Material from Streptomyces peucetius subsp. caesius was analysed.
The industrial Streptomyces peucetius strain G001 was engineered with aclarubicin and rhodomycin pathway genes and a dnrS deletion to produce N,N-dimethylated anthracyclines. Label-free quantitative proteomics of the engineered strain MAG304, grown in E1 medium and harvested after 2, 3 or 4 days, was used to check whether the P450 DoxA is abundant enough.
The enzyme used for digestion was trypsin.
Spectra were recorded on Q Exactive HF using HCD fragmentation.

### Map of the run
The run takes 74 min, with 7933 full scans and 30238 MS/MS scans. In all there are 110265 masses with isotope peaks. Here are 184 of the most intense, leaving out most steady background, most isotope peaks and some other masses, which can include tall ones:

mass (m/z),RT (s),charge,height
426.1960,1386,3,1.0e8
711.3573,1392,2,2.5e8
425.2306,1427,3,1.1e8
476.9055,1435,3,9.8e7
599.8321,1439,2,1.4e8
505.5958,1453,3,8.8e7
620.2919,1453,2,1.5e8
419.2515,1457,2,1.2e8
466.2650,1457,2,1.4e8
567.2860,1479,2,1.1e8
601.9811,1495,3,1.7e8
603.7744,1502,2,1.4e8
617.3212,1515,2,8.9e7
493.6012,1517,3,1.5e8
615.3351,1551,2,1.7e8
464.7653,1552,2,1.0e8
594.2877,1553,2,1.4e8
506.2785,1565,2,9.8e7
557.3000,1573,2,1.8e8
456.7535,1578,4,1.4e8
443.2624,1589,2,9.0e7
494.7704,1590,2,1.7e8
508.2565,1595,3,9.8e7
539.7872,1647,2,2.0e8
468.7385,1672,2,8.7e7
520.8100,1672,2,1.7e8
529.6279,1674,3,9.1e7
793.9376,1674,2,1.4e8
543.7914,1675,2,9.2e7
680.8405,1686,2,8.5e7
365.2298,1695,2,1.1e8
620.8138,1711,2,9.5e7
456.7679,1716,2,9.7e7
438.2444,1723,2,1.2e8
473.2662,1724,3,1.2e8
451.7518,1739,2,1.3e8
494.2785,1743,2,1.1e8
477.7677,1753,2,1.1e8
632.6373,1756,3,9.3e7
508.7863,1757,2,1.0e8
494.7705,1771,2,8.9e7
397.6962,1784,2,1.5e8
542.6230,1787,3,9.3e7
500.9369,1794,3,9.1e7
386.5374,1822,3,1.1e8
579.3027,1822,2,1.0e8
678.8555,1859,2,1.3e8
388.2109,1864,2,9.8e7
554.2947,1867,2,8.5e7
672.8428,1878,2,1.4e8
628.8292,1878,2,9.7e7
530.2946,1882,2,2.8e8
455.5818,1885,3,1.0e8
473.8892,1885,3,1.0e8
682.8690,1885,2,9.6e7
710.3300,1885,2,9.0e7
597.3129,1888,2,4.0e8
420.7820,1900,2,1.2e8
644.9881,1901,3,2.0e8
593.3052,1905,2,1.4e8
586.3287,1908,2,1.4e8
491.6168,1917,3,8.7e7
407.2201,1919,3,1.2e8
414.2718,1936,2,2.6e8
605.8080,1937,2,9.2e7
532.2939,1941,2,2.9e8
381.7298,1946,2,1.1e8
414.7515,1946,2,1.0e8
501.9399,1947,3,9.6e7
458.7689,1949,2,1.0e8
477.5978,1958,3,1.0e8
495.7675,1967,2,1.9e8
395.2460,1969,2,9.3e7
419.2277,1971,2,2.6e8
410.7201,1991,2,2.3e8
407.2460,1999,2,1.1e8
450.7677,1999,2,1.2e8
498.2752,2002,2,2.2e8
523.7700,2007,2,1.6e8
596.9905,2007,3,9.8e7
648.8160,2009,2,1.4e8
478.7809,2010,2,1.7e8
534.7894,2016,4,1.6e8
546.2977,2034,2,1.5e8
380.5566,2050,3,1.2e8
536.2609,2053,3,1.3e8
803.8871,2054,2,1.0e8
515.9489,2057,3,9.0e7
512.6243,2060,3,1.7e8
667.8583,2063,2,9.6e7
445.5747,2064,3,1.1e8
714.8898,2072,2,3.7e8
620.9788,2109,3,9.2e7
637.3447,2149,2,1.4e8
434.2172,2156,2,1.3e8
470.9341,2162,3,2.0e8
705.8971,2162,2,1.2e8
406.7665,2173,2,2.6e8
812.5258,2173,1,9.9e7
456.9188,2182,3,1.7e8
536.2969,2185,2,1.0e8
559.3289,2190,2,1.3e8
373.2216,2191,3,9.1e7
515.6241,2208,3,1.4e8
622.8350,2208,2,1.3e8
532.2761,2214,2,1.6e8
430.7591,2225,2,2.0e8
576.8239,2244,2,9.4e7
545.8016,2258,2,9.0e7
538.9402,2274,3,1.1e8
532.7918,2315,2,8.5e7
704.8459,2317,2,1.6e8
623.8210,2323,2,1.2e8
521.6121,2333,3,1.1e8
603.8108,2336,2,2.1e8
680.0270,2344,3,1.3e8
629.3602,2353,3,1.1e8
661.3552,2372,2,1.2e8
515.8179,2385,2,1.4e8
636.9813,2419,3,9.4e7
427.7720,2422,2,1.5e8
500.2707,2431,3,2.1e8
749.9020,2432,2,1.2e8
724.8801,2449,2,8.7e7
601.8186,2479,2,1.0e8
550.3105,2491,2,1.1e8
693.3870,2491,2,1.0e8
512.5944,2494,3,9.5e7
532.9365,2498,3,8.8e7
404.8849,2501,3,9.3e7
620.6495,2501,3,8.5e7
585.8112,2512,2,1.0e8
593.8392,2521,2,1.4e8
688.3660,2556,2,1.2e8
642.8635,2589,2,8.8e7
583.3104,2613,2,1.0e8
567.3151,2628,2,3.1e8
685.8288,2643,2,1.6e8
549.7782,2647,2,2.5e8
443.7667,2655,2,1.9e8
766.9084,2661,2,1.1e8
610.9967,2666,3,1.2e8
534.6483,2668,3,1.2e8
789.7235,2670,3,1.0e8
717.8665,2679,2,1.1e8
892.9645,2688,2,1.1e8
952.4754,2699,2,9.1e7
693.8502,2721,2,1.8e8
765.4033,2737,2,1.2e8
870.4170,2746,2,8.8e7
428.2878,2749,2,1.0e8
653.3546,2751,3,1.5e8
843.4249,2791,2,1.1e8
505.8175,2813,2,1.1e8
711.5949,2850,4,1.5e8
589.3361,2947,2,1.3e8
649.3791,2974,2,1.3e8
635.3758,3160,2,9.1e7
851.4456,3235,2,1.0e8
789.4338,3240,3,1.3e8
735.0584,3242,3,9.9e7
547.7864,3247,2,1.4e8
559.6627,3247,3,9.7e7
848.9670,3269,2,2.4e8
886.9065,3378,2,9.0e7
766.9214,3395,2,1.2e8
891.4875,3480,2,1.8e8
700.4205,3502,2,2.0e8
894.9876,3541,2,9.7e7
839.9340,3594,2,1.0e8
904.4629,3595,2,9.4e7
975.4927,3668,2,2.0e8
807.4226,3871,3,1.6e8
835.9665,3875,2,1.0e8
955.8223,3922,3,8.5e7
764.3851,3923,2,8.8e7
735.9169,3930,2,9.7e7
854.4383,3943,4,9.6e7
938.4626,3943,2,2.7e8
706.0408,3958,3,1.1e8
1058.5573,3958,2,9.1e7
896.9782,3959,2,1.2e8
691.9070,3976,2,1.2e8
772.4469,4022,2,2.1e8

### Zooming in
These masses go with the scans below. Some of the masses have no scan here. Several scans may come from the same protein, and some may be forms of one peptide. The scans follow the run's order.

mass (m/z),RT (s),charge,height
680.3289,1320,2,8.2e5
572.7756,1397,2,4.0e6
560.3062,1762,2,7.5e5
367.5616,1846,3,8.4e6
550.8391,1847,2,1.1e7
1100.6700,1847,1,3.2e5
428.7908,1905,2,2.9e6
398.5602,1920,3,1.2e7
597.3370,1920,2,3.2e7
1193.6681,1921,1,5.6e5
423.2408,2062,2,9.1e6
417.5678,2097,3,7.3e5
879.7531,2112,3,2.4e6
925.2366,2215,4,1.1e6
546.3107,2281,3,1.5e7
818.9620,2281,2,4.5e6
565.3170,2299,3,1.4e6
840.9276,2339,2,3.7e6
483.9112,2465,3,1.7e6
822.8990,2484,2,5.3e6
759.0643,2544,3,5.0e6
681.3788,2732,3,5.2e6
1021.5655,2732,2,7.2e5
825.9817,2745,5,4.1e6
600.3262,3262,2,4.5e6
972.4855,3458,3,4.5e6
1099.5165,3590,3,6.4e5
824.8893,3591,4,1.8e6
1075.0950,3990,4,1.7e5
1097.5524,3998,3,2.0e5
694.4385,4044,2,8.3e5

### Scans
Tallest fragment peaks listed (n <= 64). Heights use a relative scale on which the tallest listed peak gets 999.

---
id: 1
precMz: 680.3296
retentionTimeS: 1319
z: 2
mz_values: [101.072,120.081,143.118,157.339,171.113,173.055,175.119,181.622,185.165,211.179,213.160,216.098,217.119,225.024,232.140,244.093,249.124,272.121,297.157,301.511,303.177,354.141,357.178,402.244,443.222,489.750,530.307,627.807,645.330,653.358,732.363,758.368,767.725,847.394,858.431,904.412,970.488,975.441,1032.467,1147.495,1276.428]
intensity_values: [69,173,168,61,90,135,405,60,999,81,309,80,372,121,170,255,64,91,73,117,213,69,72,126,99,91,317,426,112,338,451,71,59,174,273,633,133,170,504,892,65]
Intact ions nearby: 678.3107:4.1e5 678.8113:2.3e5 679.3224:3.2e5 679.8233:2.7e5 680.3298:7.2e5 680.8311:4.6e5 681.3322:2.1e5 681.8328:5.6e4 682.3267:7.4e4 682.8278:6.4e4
Fragment assignments:
ion	m/z
a(2)	185.165
y(12)	1147.495
y(9)	904.412
y(11)	1032.467
y(7)	732.363
y(1)	175.119
y(5)	530.307
b(2)	213.160
DQ internal	244.093
y(3)	303.177
y(8)	847.394
y(2)	232.140
y(10)	975.441
VA-CO internal	143.118
DG internal	173.055
y(4)	402.244
y(6)	645.330
VA internal	171.113
DQ-CO internal	216.098
Imm-Q	101.072
Match: IVDGAGDSDQVAGR
Confidence in the match: near certain
Other contenders: n/a

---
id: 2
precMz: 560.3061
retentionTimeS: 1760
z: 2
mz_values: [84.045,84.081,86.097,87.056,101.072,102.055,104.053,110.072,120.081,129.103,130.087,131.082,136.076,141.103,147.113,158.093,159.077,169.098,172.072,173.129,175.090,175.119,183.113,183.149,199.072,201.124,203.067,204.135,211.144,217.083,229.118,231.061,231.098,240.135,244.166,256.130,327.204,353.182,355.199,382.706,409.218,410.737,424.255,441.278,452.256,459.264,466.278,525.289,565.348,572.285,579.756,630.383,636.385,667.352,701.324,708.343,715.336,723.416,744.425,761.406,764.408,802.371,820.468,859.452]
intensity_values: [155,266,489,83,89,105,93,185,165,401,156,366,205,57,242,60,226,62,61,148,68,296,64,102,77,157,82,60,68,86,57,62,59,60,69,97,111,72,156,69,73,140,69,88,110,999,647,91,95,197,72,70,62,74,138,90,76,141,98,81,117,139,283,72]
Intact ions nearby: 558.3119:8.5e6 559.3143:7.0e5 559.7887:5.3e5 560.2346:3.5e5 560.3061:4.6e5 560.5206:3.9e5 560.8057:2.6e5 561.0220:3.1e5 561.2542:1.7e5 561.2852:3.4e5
Fragment assignments:
ion	m/z
y(9)(2+)	459.264
y(4)	466.278
y(1)	175.119
y(8)	820.468
PSAV internal	355.199
y(7)	723.416
y(8)(2+)	410.737
PSA internal	256.130
y(5)	565.348
Imm-M	104.053
APPS internal	353.182
a(2)	175.090
y(6)	636.385
y(1)-NH3	158.093
Match: MAPPSAVPPPR
Confidence in the match: near certain
Other contenders: n/a

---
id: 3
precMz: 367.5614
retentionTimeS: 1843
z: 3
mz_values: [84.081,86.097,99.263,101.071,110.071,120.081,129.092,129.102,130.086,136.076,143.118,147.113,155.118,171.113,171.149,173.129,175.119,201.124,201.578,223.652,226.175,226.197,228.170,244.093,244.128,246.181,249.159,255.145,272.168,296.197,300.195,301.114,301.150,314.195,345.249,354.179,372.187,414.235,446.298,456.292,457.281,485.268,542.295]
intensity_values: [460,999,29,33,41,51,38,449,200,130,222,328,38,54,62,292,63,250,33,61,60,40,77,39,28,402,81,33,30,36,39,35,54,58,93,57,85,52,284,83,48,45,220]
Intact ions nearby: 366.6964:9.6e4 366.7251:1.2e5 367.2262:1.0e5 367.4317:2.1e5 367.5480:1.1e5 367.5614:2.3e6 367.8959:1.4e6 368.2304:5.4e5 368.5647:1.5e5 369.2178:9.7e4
Fragment assignments:
ion	m/z
Imm-L/I	86.097
Imm-K-NH3	84.081
y(1)-H2O	129.102
y(2)	246.181
y(1)	147.113
y(3)(2+)	173.129
y(4)	446.298
TV internal	201.124
a(2)	143.118
b(6)	542.295
y(1)-NH3	130.086
y(3)	345.249
KDAG internal	372.187
y(2)-H2O	228.170
y(4)(2+)	223.652
b(2)	171.113
b(4)	414.235
b(5)	485.268
y(6)-NH3(2+)	300.195
DAG internal	244.093
KD internal	244.128
Match: GLKDAGITVVK
Confidence in the match: near certain
Other contenders: n/a

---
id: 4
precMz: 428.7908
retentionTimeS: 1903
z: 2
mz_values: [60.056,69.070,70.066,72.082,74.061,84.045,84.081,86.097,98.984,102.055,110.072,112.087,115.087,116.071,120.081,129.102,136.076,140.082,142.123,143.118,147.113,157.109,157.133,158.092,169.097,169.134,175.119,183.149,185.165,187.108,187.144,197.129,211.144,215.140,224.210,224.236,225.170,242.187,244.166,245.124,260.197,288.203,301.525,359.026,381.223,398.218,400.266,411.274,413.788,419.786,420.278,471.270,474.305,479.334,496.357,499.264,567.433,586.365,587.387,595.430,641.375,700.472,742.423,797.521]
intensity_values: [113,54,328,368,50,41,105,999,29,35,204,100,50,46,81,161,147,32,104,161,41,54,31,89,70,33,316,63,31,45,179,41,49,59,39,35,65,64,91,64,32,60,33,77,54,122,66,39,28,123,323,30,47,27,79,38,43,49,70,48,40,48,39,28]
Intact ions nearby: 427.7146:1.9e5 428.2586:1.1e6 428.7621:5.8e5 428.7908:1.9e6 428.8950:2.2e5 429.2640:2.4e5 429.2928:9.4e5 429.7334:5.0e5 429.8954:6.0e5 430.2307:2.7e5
Fragment assignments:
ion	m/z
Imm-L/I	86.097
Imm-V	72.082
prec-NH3(2+)	420.278
y(1)	175.119
prec-H2O(2+)	419.786
Imm-R-NH3	112.087
y(1)-NH3	158.092
b(4)	496.357
y(5)	587.387
VS-H2O internal	169.097
y(2)-NH3	245.124
y(1)-H2O	157.109
y(6)	700.472
b(5)	595.430
y(4)	474.305
VS internal	187.108
a(5)	567.433
b(4)-NH3	479.334
Match: RLLLVSR
Confidence in the match: near certain
Other contenders: n/a

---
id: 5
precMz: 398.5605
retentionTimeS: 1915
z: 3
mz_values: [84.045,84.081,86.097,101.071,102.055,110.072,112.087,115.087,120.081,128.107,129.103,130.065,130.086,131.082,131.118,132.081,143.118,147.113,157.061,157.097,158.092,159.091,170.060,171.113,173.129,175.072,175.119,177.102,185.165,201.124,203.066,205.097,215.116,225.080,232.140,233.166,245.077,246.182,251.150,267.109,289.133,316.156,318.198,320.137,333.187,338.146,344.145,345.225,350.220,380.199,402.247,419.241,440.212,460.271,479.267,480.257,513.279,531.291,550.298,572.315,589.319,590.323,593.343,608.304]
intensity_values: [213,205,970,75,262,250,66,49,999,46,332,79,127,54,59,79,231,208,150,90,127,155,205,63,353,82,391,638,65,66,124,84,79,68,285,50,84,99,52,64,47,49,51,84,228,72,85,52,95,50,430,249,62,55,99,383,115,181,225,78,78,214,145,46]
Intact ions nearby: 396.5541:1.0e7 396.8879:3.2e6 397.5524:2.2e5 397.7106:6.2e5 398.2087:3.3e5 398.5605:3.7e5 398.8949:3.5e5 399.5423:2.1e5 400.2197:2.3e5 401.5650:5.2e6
Fragment assignments:
ion	m/z
Imm-L/I	86.097
y(4)	402.247
y(1)	175.119
y(2)	232.140
Imm-E	102.055
Imm-H	110.072
b(5)	550.298
Imm-E-H2O	84.045
y(5)	531.291
y(1)-NH3	158.092
y(5)-H2O	513.279
b(4)	479.267
b(3)	350.220
HEA-H2O internal	320.137
y(2)-NH3	215.116
HEA internal	338.146
Imm-R-NH3	112.087
a(2)	185.165
y(3)	345.225
Match: VIHEALEGIGR
Confidence in the match: near certain
Other contenders: n/a

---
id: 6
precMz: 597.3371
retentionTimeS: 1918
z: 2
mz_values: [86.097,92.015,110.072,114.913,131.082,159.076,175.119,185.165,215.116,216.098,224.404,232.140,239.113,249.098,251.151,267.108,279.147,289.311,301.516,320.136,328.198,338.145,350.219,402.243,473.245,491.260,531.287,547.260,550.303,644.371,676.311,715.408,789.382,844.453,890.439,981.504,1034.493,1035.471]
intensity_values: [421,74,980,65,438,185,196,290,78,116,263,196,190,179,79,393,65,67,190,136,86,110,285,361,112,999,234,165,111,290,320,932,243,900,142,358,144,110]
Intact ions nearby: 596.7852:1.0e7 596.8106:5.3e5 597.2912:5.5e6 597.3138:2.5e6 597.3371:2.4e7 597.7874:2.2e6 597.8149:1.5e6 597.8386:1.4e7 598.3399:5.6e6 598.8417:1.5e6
The same neutral mass as scan 5, at another charge and at about the same time. Shared peaks include scan 5's b(3), b(5), y(1), y(2), y(4) and y(5).
Fragment assignments:
ion	m/z
y(9)(2+)	491.260
Imm-H	110.072
y(7)	715.408
y(8)	844.453
Imm-L/I	86.097
HE internal	267.108
y(4)	402.243
y(9)	981.504
a(2)	185.165
y(6)	644.371
b(3)	350.219
y(5)	531.287
y(2)	232.140
y(1)	175.119
HE-CO internal	239.113
HE-H2O internal	249.098
HEA-H2O internal	320.136
b(5)	550.303
HEA internal	338.145
y(3)-NH3	328.198
IH internal	251.151
y(2)-NH3	215.116
Match: VIHEALEGIGR
Confidence in the match: near certain
Other contenders: n/a
Probable second peptide in the scan: SAGSTIEWEGR/2 at m/z 596.78, with b(2) 159.076, b(3) 216.098, y(4) 547.260, y(6) 789.382, y(7) 890.439, y(9) 1034.493

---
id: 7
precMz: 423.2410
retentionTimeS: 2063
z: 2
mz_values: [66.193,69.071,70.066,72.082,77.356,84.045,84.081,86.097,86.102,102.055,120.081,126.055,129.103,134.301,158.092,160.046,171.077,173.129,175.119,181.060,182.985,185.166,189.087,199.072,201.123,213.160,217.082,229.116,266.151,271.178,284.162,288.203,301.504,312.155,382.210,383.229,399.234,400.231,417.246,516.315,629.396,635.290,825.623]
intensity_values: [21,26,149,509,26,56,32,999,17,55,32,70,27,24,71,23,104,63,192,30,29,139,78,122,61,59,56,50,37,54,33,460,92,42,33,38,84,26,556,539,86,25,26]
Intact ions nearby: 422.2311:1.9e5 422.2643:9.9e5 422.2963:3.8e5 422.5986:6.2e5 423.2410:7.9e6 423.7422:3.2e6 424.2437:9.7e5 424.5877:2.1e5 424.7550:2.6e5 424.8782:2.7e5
Fragment assignments:
ion	m/z
Imm-L/I	86.097
y(3)	417.246
y(4)	516.315
Imm-V	72.082
y(2)	288.203
y(1)	175.119
IV-CO internal	185.166
b(2)-H2O	199.072
y(5)	629.396
y(3)-H2O	399.234
a(2)	189.087
y(1)-NH3	158.092
SI-CO internal	173.129
SI internal	201.123
IV internal	213.160
Imm-E-H2O	84.045
b(2)	217.082
a(1)	102.055
y(2)-NH3	271.178
VE internal	229.116
b(3)-H2O	312.155
Match: ESIVELR
Confidence in the match: near certain
Other contenders: n/a

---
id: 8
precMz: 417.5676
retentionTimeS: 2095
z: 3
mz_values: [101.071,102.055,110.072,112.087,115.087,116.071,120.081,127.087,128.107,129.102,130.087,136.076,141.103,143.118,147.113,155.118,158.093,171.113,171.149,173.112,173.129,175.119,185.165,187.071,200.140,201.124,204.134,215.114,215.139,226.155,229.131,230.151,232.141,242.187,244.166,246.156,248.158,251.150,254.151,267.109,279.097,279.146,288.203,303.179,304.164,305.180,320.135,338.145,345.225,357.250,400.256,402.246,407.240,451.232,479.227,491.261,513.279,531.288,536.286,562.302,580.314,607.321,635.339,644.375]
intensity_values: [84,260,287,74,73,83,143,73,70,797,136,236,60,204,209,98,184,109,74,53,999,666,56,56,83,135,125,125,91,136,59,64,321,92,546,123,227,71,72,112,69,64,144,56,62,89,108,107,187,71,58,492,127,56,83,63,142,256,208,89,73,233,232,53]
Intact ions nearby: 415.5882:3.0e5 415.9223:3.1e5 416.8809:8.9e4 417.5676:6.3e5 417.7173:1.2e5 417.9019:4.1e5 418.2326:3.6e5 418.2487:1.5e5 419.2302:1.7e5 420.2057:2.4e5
Compared with scan 5, this peptide measures about 57.02 Da heavier. Shared peaks include scan 5's y(1), y(2), y(3), y(4) and y(5). Shifted by that mass: that scan's b(3) to 407.240, b(4) to 536.286, b(5) to 607.321.
Fragment assignments:
ion	m/z
a(1)	129.102
y(1)	175.119
y(4)	402.246
y(2)	232.141
Imm-H	110.072
Imm-E	102.055
y(5)	531.288
b(5)	607.321
b(4)	536.286
GI-CO internal	143.118
y(3)	345.225
y(1)-NH3	158.093
y(5)-H2O	513.279
b(3)	407.240
y(2)-NH3	215.114
HE internal	267.109
GI internal	171.113
HEA-H2O internal	320.135
HEA internal	338.145
a(2)	242.187
Imm-R-NH3	112.087
IH internal	251.150
y(9)(2+)	491.261
b(5)(2+)	304.164
EG internal	187.071
IHEA internal	451.232
y(6)	644.375
Match: (cam)-VIHEALEGIGR
Confidence in the match: likely
Other contenders: n/a

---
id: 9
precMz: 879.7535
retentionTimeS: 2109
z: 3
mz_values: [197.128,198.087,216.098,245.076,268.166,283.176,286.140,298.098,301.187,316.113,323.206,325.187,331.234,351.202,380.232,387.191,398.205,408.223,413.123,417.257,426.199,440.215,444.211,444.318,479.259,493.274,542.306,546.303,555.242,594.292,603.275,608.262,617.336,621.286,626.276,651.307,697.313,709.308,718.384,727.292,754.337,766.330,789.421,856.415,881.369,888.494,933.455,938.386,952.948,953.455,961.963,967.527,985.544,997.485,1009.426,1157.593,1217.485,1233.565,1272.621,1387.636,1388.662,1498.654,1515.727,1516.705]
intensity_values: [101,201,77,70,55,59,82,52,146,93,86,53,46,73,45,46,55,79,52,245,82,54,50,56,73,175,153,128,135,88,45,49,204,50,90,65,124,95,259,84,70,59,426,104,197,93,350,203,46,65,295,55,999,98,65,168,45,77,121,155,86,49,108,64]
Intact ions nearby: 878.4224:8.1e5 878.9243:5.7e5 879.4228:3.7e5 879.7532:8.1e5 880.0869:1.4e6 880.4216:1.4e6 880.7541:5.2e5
Fragment assignments:
ion	m/z
y(10)	985.544
y(8)	789.421
y(19)(2+)	933.455
y(20)(2+)	961.963
y(7)	718.384
y(4)	417.257
y(6)	617.336
b(3)-H2O	198.087
y(10)(2+)	493.274
y(12)	1157.593
y(14)	1387.636
b(6)-H2O	555.242
y(5)	546.303
b(8)-H2O	697.313
y(13)	1272.621
y(17)(2+)	856.415
PV internal	197.128
y(21)(2+)	997.485
DEA internal	316.113
y(9)	888.494
b(7)-H2O	626.276
PGPVQD internal	594.292
GLD internal	286.140
b(5)-H2O	426.199
b(3)	216.098
b(14)-NH3	1233.565
PGPVQ internal	479.259
PGPV internal	351.202
DE internal	245.076
b(9)-H2O	754.337
y(20)-NH3(2+)	953.455
y(10)-H2O	967.527
PVA internal	268.166
PVQD internal	440.215
PVQ internal	325.187
b(5)	444.211
y(20)-H2O(2+)	952.948
TGLD internal	387.191
Match: GTGLDEAAGPGPVQDDGDPVATAEGGKR
Confidence in the match: near certain
Other contenders: n/a

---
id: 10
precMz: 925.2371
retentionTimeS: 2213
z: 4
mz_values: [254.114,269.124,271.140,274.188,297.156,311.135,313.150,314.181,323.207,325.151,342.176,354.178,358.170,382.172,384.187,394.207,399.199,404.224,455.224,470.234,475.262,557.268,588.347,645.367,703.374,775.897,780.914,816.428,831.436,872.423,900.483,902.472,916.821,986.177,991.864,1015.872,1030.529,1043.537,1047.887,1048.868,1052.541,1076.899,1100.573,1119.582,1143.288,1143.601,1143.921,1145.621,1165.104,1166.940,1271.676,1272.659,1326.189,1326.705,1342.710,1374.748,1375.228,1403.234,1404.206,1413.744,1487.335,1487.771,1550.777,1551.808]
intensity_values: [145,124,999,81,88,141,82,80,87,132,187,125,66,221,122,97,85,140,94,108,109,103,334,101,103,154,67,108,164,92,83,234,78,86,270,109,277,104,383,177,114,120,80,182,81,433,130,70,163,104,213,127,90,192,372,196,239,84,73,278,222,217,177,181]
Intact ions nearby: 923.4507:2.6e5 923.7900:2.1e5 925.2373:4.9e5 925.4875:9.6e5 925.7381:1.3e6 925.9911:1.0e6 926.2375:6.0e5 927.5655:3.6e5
Fragment assignments:
ion	m/z
b(3)	271.140
y(11)	1143.601
y(31)(3+)	1047.887
y(13)	1342.710
y(6)	588.347
y(14)	1413.744
y(10)	1030.529
y(29)(3+)	991.864
y(9)	902.472
b(5)-NH3	382.172
y(12)	1271.676
y(26)(2+)	1374.748
b(4)	342.176
y(34)(3+)	1119.582
y(15)	1550.777
y(8)	831.436
y(22)(2+)	1165.104
y(15)(2+)	775.897
b(3)-NH3	254.114
y(4)	404.224
b(4)-NH3	325.151
QPQ internal	354.178
y(32)(3+)	1076.899
y(20)(2+)	1052.541
y(5)	475.262
y(16)-H2O(2+)	816.428
b(6)	470.234
y(36)(3+)	1166.940
y(20)-H2O(2+)	1043.537
b(7)	557.268
y(7)	703.374
PPPKPQ internal	645.367
PAPAG internal	394.207
QPQT internal	455.224
y(25)(2+)	1326.189
APAG internal	297.156
PPK internal	323.207
b(5)	399.199
y(27)(2+)	1403.234
GASP internal	313.150
y(33)(3+)	1100.573
a(4)	314.181
y(26)(3+)	916.821
QTQ internal	358.170
Match: AQAAGASPAPAGPPPKPQPQTQVHAAQLQAQDIAGTAR
Confidence in the match: near certain
Other contenders: n/a

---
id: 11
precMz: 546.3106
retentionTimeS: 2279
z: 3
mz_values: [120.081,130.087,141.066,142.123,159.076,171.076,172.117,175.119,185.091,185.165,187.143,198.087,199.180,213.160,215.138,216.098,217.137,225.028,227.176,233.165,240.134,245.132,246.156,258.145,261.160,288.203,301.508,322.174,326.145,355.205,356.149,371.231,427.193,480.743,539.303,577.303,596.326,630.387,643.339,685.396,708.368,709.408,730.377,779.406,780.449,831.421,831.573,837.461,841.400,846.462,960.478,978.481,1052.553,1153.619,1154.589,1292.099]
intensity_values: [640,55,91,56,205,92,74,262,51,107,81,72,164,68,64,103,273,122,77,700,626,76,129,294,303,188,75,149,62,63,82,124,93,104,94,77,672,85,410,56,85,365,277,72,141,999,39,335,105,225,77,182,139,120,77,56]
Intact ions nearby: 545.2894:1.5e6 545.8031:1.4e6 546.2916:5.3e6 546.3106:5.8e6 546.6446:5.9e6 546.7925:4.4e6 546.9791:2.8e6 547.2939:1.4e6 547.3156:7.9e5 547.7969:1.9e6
Fragment assignments:
ion	m/z
y(6)	596.326
b(3)-H2O	240.134
y(7)	709.408
y(9)	837.461
b(3)	258.145
y(1)	175.119
b(2)	159.076
y(8)	780.449
y(12)	1052.553
y(2)	246.156
b(4)	371.231
y(13)	1153.619
TGG internal	216.098
y(5)	539.303
b(2)-H2O	141.066
y(13)(2+)	577.303
TGG-H2O internal	198.087
y(7)(2+)	355.205
Match: GTVLITGGTGALGGHVAR
Confidence in the match: near certain
Other contenders: n/a

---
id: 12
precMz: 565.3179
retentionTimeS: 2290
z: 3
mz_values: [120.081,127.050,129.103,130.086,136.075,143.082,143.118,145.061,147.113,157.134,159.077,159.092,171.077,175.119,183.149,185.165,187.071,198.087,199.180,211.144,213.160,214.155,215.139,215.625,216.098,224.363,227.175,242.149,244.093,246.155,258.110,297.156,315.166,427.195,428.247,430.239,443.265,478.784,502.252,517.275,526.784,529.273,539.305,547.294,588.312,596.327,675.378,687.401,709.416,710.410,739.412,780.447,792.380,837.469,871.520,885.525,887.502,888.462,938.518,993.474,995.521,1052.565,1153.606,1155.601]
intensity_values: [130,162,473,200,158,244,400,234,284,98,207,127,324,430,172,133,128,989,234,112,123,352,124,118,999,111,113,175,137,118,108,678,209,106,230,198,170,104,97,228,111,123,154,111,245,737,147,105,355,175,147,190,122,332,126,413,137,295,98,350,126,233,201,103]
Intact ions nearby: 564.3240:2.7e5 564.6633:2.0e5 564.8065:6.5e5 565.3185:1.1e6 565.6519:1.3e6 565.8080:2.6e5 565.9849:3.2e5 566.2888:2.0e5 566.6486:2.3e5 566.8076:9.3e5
Compared with scan 11, the neutral mass is about 57.02 Da heavier. The peaks in common include scan 11's y(2), y(5), y(6), y(7), y(8), y(9), y(12) and y(13). Moved by the same mass: scan 11's b(2) to 216.098, b(3) to 315.166, b(4) to 428.247.
Fragment assignments:
ion	m/z
b(2)	216.098
b(2)-H2O	198.087
y(6)	596.327
b(3)-H2O	297.156
y(1)	175.119
y(7)	709.416
y(9)	837.469
LI-CO internal	199.180
y(12)	1052.565
b(4)	428.247
b(3)	315.166
TG internal	159.077
y(13)	1153.606
y(8)	780.447
GAL internal	242.149
y(5)	539.305
VL-CO internal	185.165
IT internal	215.139
VL internal	213.160
y(2)	246.155
LI internal	227.175
y(12)(2+)	526.784
y(10)	938.518
Match: (cam)-GTVLITGGTGALGGHVAR
Confidence in the match: likely
Other contenders: n/a

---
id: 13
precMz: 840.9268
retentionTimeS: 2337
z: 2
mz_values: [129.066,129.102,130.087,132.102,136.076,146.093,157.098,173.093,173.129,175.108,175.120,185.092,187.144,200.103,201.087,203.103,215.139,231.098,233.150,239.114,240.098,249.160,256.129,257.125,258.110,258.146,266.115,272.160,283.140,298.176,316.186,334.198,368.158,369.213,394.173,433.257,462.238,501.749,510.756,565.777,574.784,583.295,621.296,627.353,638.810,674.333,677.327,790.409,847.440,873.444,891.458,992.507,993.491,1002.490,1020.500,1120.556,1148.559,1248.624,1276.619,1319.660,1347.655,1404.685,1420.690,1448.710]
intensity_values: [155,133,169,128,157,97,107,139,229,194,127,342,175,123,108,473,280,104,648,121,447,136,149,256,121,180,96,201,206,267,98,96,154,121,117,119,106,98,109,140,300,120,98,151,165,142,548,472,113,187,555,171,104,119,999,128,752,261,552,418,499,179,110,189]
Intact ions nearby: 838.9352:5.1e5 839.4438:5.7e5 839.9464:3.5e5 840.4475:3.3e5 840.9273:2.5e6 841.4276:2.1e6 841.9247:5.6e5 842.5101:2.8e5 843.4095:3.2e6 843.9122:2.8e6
Fragment assignments:
ion	m/z
b(8)	1020.500
b(9)	1148.559
y(2)	233.150
b(7)	891.458
b(10)	1276.619
b(5)	677.327
b(11)	1347.655
TT internal	203.103
b(6)	790.409
EQ-H2O internal	240.098
a(11)	1319.660
TT-H2O internal	185.092
b(9)(2+)	574.784
y(2)-H2O	215.139
a(10)	1248.624
QQ internal	257.125
TT-CO internal	175.108
b(12)	1448.710
b(7)-H2O	873.444
y(12)	1404.685
a(8)	992.507
b(10)(2+)	638.810
Imm-Y	136.076
b(11)(2+)	674.333
b(9)-H2O(2+)	565.777
AT internal	173.093
a(2)	249.160
y(1)	132.102
QA internal	200.103
EQ internal	258.110
b(3)	433.257
b(8)-H2O	1002.490
b(8)(2+)	510.756
TE internal	231.098
b(8)-H2O(2+)	501.749
y(3)-H2O	316.186
y(3)	334.198
Match: LYREDLTEQQATTL
Confidence in the match: near certain
Other contenders: n/a

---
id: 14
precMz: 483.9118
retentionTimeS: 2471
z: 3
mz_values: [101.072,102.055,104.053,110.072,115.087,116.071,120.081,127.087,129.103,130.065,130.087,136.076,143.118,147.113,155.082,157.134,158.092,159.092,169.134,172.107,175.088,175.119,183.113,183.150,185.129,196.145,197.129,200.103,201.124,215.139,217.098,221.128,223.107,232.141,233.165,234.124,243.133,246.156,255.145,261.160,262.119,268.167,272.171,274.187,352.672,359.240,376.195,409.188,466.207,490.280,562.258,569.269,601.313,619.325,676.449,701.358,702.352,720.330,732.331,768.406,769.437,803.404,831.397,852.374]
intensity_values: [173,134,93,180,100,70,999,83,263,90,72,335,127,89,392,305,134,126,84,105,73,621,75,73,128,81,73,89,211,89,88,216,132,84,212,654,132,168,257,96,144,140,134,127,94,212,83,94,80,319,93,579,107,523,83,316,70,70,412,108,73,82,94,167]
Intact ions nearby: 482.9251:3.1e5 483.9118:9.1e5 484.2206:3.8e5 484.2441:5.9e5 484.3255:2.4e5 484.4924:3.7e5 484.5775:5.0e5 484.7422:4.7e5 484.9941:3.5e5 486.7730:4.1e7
Fragment assignments:
ion	m/z
y(1)	175.119
b(5)	569.269
y(5)	619.325
b(6)	732.331
Imm-Y	136.076
y(4)	490.280
y(6)-NH3	701.358
y(3)	359.240
y(2)	246.156
y(1)-NH3	158.092
Imm-E	102.055
y(5)-H2O	601.313
b(7)	831.397
Imm-M	104.053
a(7)	803.404
Match: AERPDYVEMLAR
Confidence in the match: near certain
Other contenders: n/a

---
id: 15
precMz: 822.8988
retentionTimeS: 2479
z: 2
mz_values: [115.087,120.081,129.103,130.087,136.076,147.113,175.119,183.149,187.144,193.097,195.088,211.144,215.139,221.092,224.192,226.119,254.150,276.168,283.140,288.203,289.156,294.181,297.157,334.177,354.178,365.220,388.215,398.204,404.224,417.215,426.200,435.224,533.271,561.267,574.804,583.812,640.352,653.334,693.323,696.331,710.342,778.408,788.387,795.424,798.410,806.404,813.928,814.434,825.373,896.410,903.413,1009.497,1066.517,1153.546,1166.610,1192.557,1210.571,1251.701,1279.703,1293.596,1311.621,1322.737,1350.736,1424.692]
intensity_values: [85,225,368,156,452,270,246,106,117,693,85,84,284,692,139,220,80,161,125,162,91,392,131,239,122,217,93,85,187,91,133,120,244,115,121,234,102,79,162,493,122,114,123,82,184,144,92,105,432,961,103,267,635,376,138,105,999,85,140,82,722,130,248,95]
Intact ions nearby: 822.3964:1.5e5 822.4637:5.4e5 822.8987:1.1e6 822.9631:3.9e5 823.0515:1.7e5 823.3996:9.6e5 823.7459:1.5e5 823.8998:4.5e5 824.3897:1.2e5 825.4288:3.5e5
Fragment assignments:
ion	m/z
y(11)	1210.571
y(7)	896.410
y(12)	1311.621
a(2)	193.097
b(2)	221.092
y(9)	1066.517
y(5)	696.331
Imm-Y	136.076
y(6)	825.373
y(10)	1153.546
LT internal	215.139
y(8)	1009.497
y(1)	175.119
y(4)	533.271
b(3)	334.177
y(3)	404.224
y(2)	276.168
b(4)	435.224
LT-CO internal	187.144
b(6)-H2O	561.267
y(11)-H2O	1192.557
y(13)	1424.692
b(4)-H2O	417.215
Match: GYLTGSGLAEYEQTR
Confidence in the match: near certain
Other contenders: n/a

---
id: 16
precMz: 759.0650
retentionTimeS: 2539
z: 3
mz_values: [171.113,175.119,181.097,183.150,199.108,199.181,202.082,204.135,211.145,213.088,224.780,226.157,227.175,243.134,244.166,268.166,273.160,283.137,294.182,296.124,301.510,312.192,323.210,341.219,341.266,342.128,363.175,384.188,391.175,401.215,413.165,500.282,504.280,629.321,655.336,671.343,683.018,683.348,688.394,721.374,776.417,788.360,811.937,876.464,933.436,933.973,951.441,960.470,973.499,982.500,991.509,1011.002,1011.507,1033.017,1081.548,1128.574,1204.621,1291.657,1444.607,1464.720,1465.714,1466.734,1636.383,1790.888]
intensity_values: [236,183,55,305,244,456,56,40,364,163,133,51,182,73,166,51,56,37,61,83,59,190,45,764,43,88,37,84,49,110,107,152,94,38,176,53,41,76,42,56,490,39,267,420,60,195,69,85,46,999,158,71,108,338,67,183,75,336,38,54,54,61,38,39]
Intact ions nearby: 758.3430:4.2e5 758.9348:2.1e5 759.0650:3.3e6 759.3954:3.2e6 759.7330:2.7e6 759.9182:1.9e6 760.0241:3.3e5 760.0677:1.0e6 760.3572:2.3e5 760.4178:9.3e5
Fragment assignments:
ion	m/z
y(18)(2+)	982.500
y(14)(2+)	776.417
y(16)(2+)	876.464
b(2)	211.145
y(19)(2+)	1033.017
a(2)	183.150
y(15)(2+)	811.937
PT internal	199.108
LG internal	171.113
y(17)(2+)	933.973
b(3)	312.192
y(1)	175.119
y(10)	1128.574
y(18)(3+)	655.336
PD internal	213.088
b(10)	991.509
y(4)	500.282
y(3)	401.215
PDEA internal	413.165
PDE internal	342.128
y(8)	960.470
y(3)-NH3	384.188
y(20)(2+)	1081.548
b(3)-H2O	294.182
PT-H2O internal	181.097
y(12)(2+)	671.343
PLG internal	268.166
b(10)-H2O	973.499
y(5)	629.321
Match: LPTPDEAPLGRPAPAYEVPER
Confidence in the match: near certain
Other contenders: n/a
Probable second peptide in the scan: ILSGGVDSTALYPPK/2 at m/z 759.41, with b(2) 227.175, y(2) 244.166, y(3) 341.219, y(4) 504.280, y(12) 1204.621, y(13) 1291.657

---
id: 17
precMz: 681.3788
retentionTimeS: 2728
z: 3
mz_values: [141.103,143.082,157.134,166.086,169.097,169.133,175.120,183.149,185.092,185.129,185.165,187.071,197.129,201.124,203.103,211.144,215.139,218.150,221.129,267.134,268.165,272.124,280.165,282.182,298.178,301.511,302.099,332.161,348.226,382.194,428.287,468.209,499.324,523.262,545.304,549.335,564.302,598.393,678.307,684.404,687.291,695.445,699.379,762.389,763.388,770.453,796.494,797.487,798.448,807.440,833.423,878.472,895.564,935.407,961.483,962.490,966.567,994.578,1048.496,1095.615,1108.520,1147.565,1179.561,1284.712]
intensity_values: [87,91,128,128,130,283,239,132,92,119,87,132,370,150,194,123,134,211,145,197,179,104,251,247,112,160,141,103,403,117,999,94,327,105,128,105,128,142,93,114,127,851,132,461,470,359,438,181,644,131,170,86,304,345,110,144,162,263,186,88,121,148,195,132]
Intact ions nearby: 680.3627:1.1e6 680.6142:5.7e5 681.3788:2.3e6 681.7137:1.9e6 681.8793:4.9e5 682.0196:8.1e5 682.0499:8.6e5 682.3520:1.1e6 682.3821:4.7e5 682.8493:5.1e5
Fragment assignments:
ion	m/z
y(4)	428.287
y(7)	695.445
y(8)	796.494
y(7)(2+)	348.226
b(8)	935.407
y(5)	499.324
y(9)	895.564
VTP-H2O internal	280.165
APL internal	282.182
y(2)	218.150
b(9)	1048.496
PVA internal	268.165
y(2)-NH3	201.124
b(10)	1147.565
a(2)	221.129
y(6)	598.393
EGD internal	302.099
VTP internal	298.178
b(8)(2+)	468.209
b(6)	678.307
Match: FTKEGDQELVVTPVAPLAK
Confidence in the match: near certain
Other contenders: n/a

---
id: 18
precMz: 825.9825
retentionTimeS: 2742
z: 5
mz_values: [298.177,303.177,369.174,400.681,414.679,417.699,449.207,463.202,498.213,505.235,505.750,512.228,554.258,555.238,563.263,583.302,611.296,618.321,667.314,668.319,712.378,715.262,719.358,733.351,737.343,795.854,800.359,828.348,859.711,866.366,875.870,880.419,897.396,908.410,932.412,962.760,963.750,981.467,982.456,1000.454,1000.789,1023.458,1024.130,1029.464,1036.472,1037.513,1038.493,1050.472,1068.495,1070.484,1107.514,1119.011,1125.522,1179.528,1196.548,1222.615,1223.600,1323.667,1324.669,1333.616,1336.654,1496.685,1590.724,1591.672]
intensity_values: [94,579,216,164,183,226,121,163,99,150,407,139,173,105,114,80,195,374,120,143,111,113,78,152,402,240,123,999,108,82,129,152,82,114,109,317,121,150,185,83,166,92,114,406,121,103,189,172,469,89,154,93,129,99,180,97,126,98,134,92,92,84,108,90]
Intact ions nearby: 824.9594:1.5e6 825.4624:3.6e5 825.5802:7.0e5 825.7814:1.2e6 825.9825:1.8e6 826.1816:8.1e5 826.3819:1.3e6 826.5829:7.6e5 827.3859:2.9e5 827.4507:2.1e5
Fragment assignments: none
Match: unassigned

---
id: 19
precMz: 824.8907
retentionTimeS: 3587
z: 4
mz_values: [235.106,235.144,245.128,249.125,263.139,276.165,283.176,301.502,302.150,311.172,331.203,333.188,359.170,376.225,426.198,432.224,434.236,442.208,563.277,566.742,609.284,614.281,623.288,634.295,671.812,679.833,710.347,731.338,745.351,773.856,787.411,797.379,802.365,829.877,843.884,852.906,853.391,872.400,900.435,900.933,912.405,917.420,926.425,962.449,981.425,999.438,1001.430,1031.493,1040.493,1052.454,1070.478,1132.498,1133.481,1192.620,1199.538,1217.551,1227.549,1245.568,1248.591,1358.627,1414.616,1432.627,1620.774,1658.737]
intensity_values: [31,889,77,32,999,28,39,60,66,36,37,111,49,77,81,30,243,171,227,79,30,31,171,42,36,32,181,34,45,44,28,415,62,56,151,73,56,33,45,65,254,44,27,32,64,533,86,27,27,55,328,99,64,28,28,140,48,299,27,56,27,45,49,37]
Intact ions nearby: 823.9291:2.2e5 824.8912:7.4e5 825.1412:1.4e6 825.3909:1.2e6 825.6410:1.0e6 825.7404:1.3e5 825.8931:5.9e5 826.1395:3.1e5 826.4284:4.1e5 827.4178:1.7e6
Fragment assignments:
ion	m/z
b(2)	263.139
a(2)	235.144
y(9)	999.438
y(7)	797.379
y(10)	1070.478
y(8)	912.405
y(4)	434.236
y(5)	563.277
y(6)	710.347
y(11)	1217.551
y(3)	333.188
PGGVD internal	426.198
b(2)-H2O	245.128
b(3)	376.225
PFG internal	302.150
y(9)-H2O	981.425
y(16)-H2O(2+)	829.877
b(26)-H2O(2+)	1358.627
y(10)-H2O	1052.454
b(15)	1620.774
PFGG internal	359.170
b(14)-H2O(2+)	745.351
y(14)	1432.627
y(16)-H2O	1658.737
PGGV internal	311.172
TF internal	249.125
SF internal	235.106
y(11)(2+)	609.284
y(2)	276.165
y(11)-H2O	1199.538
b(20)-H2O(2+)	1031.493
y(23)(2+)	1248.591
y(14)-H2O	1414.616
b(20)(2+)	1040.493
Match: YVIPGGVDAHTHMELPFGGTFASDSFETGTR
Confidence in the match: near certain
Other contenders: n/a

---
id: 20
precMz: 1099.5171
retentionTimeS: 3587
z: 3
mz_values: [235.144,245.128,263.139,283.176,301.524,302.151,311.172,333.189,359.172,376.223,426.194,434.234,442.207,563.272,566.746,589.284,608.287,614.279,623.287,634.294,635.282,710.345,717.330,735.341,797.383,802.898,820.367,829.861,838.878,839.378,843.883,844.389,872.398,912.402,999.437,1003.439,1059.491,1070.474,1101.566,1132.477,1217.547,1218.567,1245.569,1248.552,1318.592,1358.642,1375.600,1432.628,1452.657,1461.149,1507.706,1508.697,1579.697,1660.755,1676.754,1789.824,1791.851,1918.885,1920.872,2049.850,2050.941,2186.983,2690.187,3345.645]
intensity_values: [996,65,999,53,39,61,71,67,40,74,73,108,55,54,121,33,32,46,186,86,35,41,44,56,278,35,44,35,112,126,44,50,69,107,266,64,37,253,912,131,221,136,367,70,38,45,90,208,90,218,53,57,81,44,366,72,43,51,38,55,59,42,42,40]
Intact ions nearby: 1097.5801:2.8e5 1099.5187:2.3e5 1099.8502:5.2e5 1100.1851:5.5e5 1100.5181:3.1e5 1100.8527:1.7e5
Same neutral mass as scan 19, at another charge and at about the same time. The peaks in common include scan 19's y(5), y(6), y(7), y(8), y(9), y(10), y(11) and y(14).
Fragment assignments:
ion	m/z
b(2)	263.139
a(2)	235.144
y(16)	1676.754
y(7)	797.383
y(9)	999.437
y(10)	1070.474
y(11)	1217.547
y(28)(2+)	1461.149
y(14)	1432.628
y(16)(2+) M+1	839.378
y(16)(2+)	838.878
y(4)	434.234
y(8)	912.402
y(28)-NH3(2+)	1452.657
y(13)	1375.600
y(15)	1579.697
b(3)	376.223
y(17)	1789.824
PGGV internal	311.172
y(23)(2+)	1248.552
y(3)	333.189
b(2)-H2O	245.128
PFG internal	302.151
y(29)-H2O(2+)	1508.697
y(5)	563.272
b(14)	1507.706
y(18)	1918.885
b(26)-H2O(2+)	1358.642
y(20)	2186.983
y(6)	710.345
PFGG internal	359.172
y(12)	1318.592
y(16)-H2O(2+)	829.861
Match: YVIPGGVDAHTHMELPFGGTFASDSFETGTR
Confidence in the match: near certain
Other contenders: n/a

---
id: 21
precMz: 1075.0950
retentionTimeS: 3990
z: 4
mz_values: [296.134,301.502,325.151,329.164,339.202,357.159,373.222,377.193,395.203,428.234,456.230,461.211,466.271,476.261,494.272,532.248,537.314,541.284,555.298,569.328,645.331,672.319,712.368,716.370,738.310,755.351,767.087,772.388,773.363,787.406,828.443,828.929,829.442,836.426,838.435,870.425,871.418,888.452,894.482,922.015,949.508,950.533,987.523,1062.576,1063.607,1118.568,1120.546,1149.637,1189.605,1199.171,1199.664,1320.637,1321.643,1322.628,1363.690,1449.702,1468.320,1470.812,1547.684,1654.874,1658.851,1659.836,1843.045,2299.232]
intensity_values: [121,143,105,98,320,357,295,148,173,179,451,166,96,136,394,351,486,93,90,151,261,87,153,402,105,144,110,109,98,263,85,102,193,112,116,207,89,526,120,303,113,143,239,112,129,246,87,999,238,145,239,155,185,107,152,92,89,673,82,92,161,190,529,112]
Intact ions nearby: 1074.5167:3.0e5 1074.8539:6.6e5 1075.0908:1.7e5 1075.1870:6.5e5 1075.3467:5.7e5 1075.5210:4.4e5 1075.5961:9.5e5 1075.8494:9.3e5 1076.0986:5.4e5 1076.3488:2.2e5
Fragment assignments: none
Match: unassigned

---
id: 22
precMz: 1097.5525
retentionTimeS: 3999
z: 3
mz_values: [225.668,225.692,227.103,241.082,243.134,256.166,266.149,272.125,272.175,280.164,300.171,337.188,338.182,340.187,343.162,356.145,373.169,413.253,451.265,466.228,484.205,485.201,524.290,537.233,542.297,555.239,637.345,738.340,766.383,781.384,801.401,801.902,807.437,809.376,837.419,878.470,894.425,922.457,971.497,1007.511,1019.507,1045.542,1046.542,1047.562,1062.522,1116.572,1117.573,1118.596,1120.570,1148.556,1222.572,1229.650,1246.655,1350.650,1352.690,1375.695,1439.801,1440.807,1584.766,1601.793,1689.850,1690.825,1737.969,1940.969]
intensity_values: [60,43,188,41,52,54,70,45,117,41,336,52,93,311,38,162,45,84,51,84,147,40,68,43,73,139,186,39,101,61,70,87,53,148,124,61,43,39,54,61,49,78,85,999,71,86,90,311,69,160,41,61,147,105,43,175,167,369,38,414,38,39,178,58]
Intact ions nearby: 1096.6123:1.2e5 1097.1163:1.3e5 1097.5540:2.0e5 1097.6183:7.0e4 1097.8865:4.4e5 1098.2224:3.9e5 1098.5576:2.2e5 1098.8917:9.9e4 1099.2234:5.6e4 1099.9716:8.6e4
Fragment assignments:
ion	m/z
y(8)	1047.562
y(13)	1601.793
b(2)	300.171
IEP internal	340.187
y(9)	1118.596
EP internal	227.103
y(4)	637.345
y(11)	1375.695
EPE internal	356.145
PEEQ internal	484.205
y(10)	1246.655
PEEQA internal	555.239
y(6)	837.419
a(2)	272.175
b(14)	1350.650
y(5)	766.383
y(2)	338.182
y(13)(2+) M+1	801.902
PPAAE internal	466.228
b(3)	413.253
b(4)	542.297
PPA internal	266.149
y(13)(2+)	801.401
y(8)(2+)	524.290
b(9)	1007.511
b(8)	878.470
y(16)	1940.969
b(7)	807.437
IE internal	243.134
PPAA internal	337.188
y(3)	451.265
AAE internal	272.125
y(15)(2+)	922.457
y(13)-NH3	1584.766
b(17)	1689.850
Match: LWIEPPAAEGTGGAPLEPEEQAPLAEWLYR
Confidence in the match: near certain
Other contenders: n/a

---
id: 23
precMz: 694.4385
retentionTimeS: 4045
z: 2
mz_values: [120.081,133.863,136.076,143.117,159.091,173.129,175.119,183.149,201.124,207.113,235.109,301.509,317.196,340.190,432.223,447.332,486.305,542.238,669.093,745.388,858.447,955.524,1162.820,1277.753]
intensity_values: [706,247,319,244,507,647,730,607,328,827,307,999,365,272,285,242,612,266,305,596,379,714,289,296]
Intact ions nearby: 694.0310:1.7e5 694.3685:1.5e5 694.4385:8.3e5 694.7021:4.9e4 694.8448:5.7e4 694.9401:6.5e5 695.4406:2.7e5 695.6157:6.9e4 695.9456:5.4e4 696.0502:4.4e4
Fragment assignments: none
Match: none found

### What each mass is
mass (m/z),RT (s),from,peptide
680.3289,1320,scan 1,IVDGAGDSDQVAGR
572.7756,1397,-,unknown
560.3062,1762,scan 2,MAPPSAVPPPR
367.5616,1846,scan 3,GLKDAGITVVK
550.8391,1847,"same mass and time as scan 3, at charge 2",GLKDAGITVVK
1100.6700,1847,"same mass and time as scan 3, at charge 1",GLKDAGITVVK
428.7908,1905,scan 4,RLLLVSR
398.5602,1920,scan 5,VIHEALEGIGR
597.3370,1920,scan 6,VIHEALEGIGR
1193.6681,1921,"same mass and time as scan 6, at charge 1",VIHEALEGIGR
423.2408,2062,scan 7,ESIVELR
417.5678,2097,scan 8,(cam)-VIHEALEGIGR (uncertain)
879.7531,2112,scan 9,GTGLDEAAGPGPVQDDGDPVATAEGGKR
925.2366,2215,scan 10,AQAAGASPAPAGPPPKPQPQTQVHAAQLQAQDIAGTAR
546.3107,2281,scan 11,GTVLITGGTGALGGHVAR
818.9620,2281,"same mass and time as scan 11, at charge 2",GTVLITGGTGALGGHVAR
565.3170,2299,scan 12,(cam)-GTVLITGGTGALGGHVAR (uncertain)
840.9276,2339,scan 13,LYREDLTEQQATTL
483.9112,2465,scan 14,AERPDYVEMLAR
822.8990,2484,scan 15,GYLTGSGLAEYEQTR
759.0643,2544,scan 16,LPTPDEAPLGRPAPAYEVPER
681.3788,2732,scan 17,FTKEGDQELVVTPVAPLAK
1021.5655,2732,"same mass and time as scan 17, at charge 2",FTKEGDQELVVTPVAPLAK
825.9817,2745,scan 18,unknown
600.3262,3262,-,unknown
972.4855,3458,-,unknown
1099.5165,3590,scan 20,YVIPGGVDAHTHMELPFGGTFASDSFETGTR
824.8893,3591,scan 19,YVIPGGVDAHTHMELPFGGTFASDSFETGTR
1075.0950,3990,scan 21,unknown
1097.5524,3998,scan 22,LWIEPPAAEGTGGAPLEPEEQAPLAEWLYR
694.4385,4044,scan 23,unknown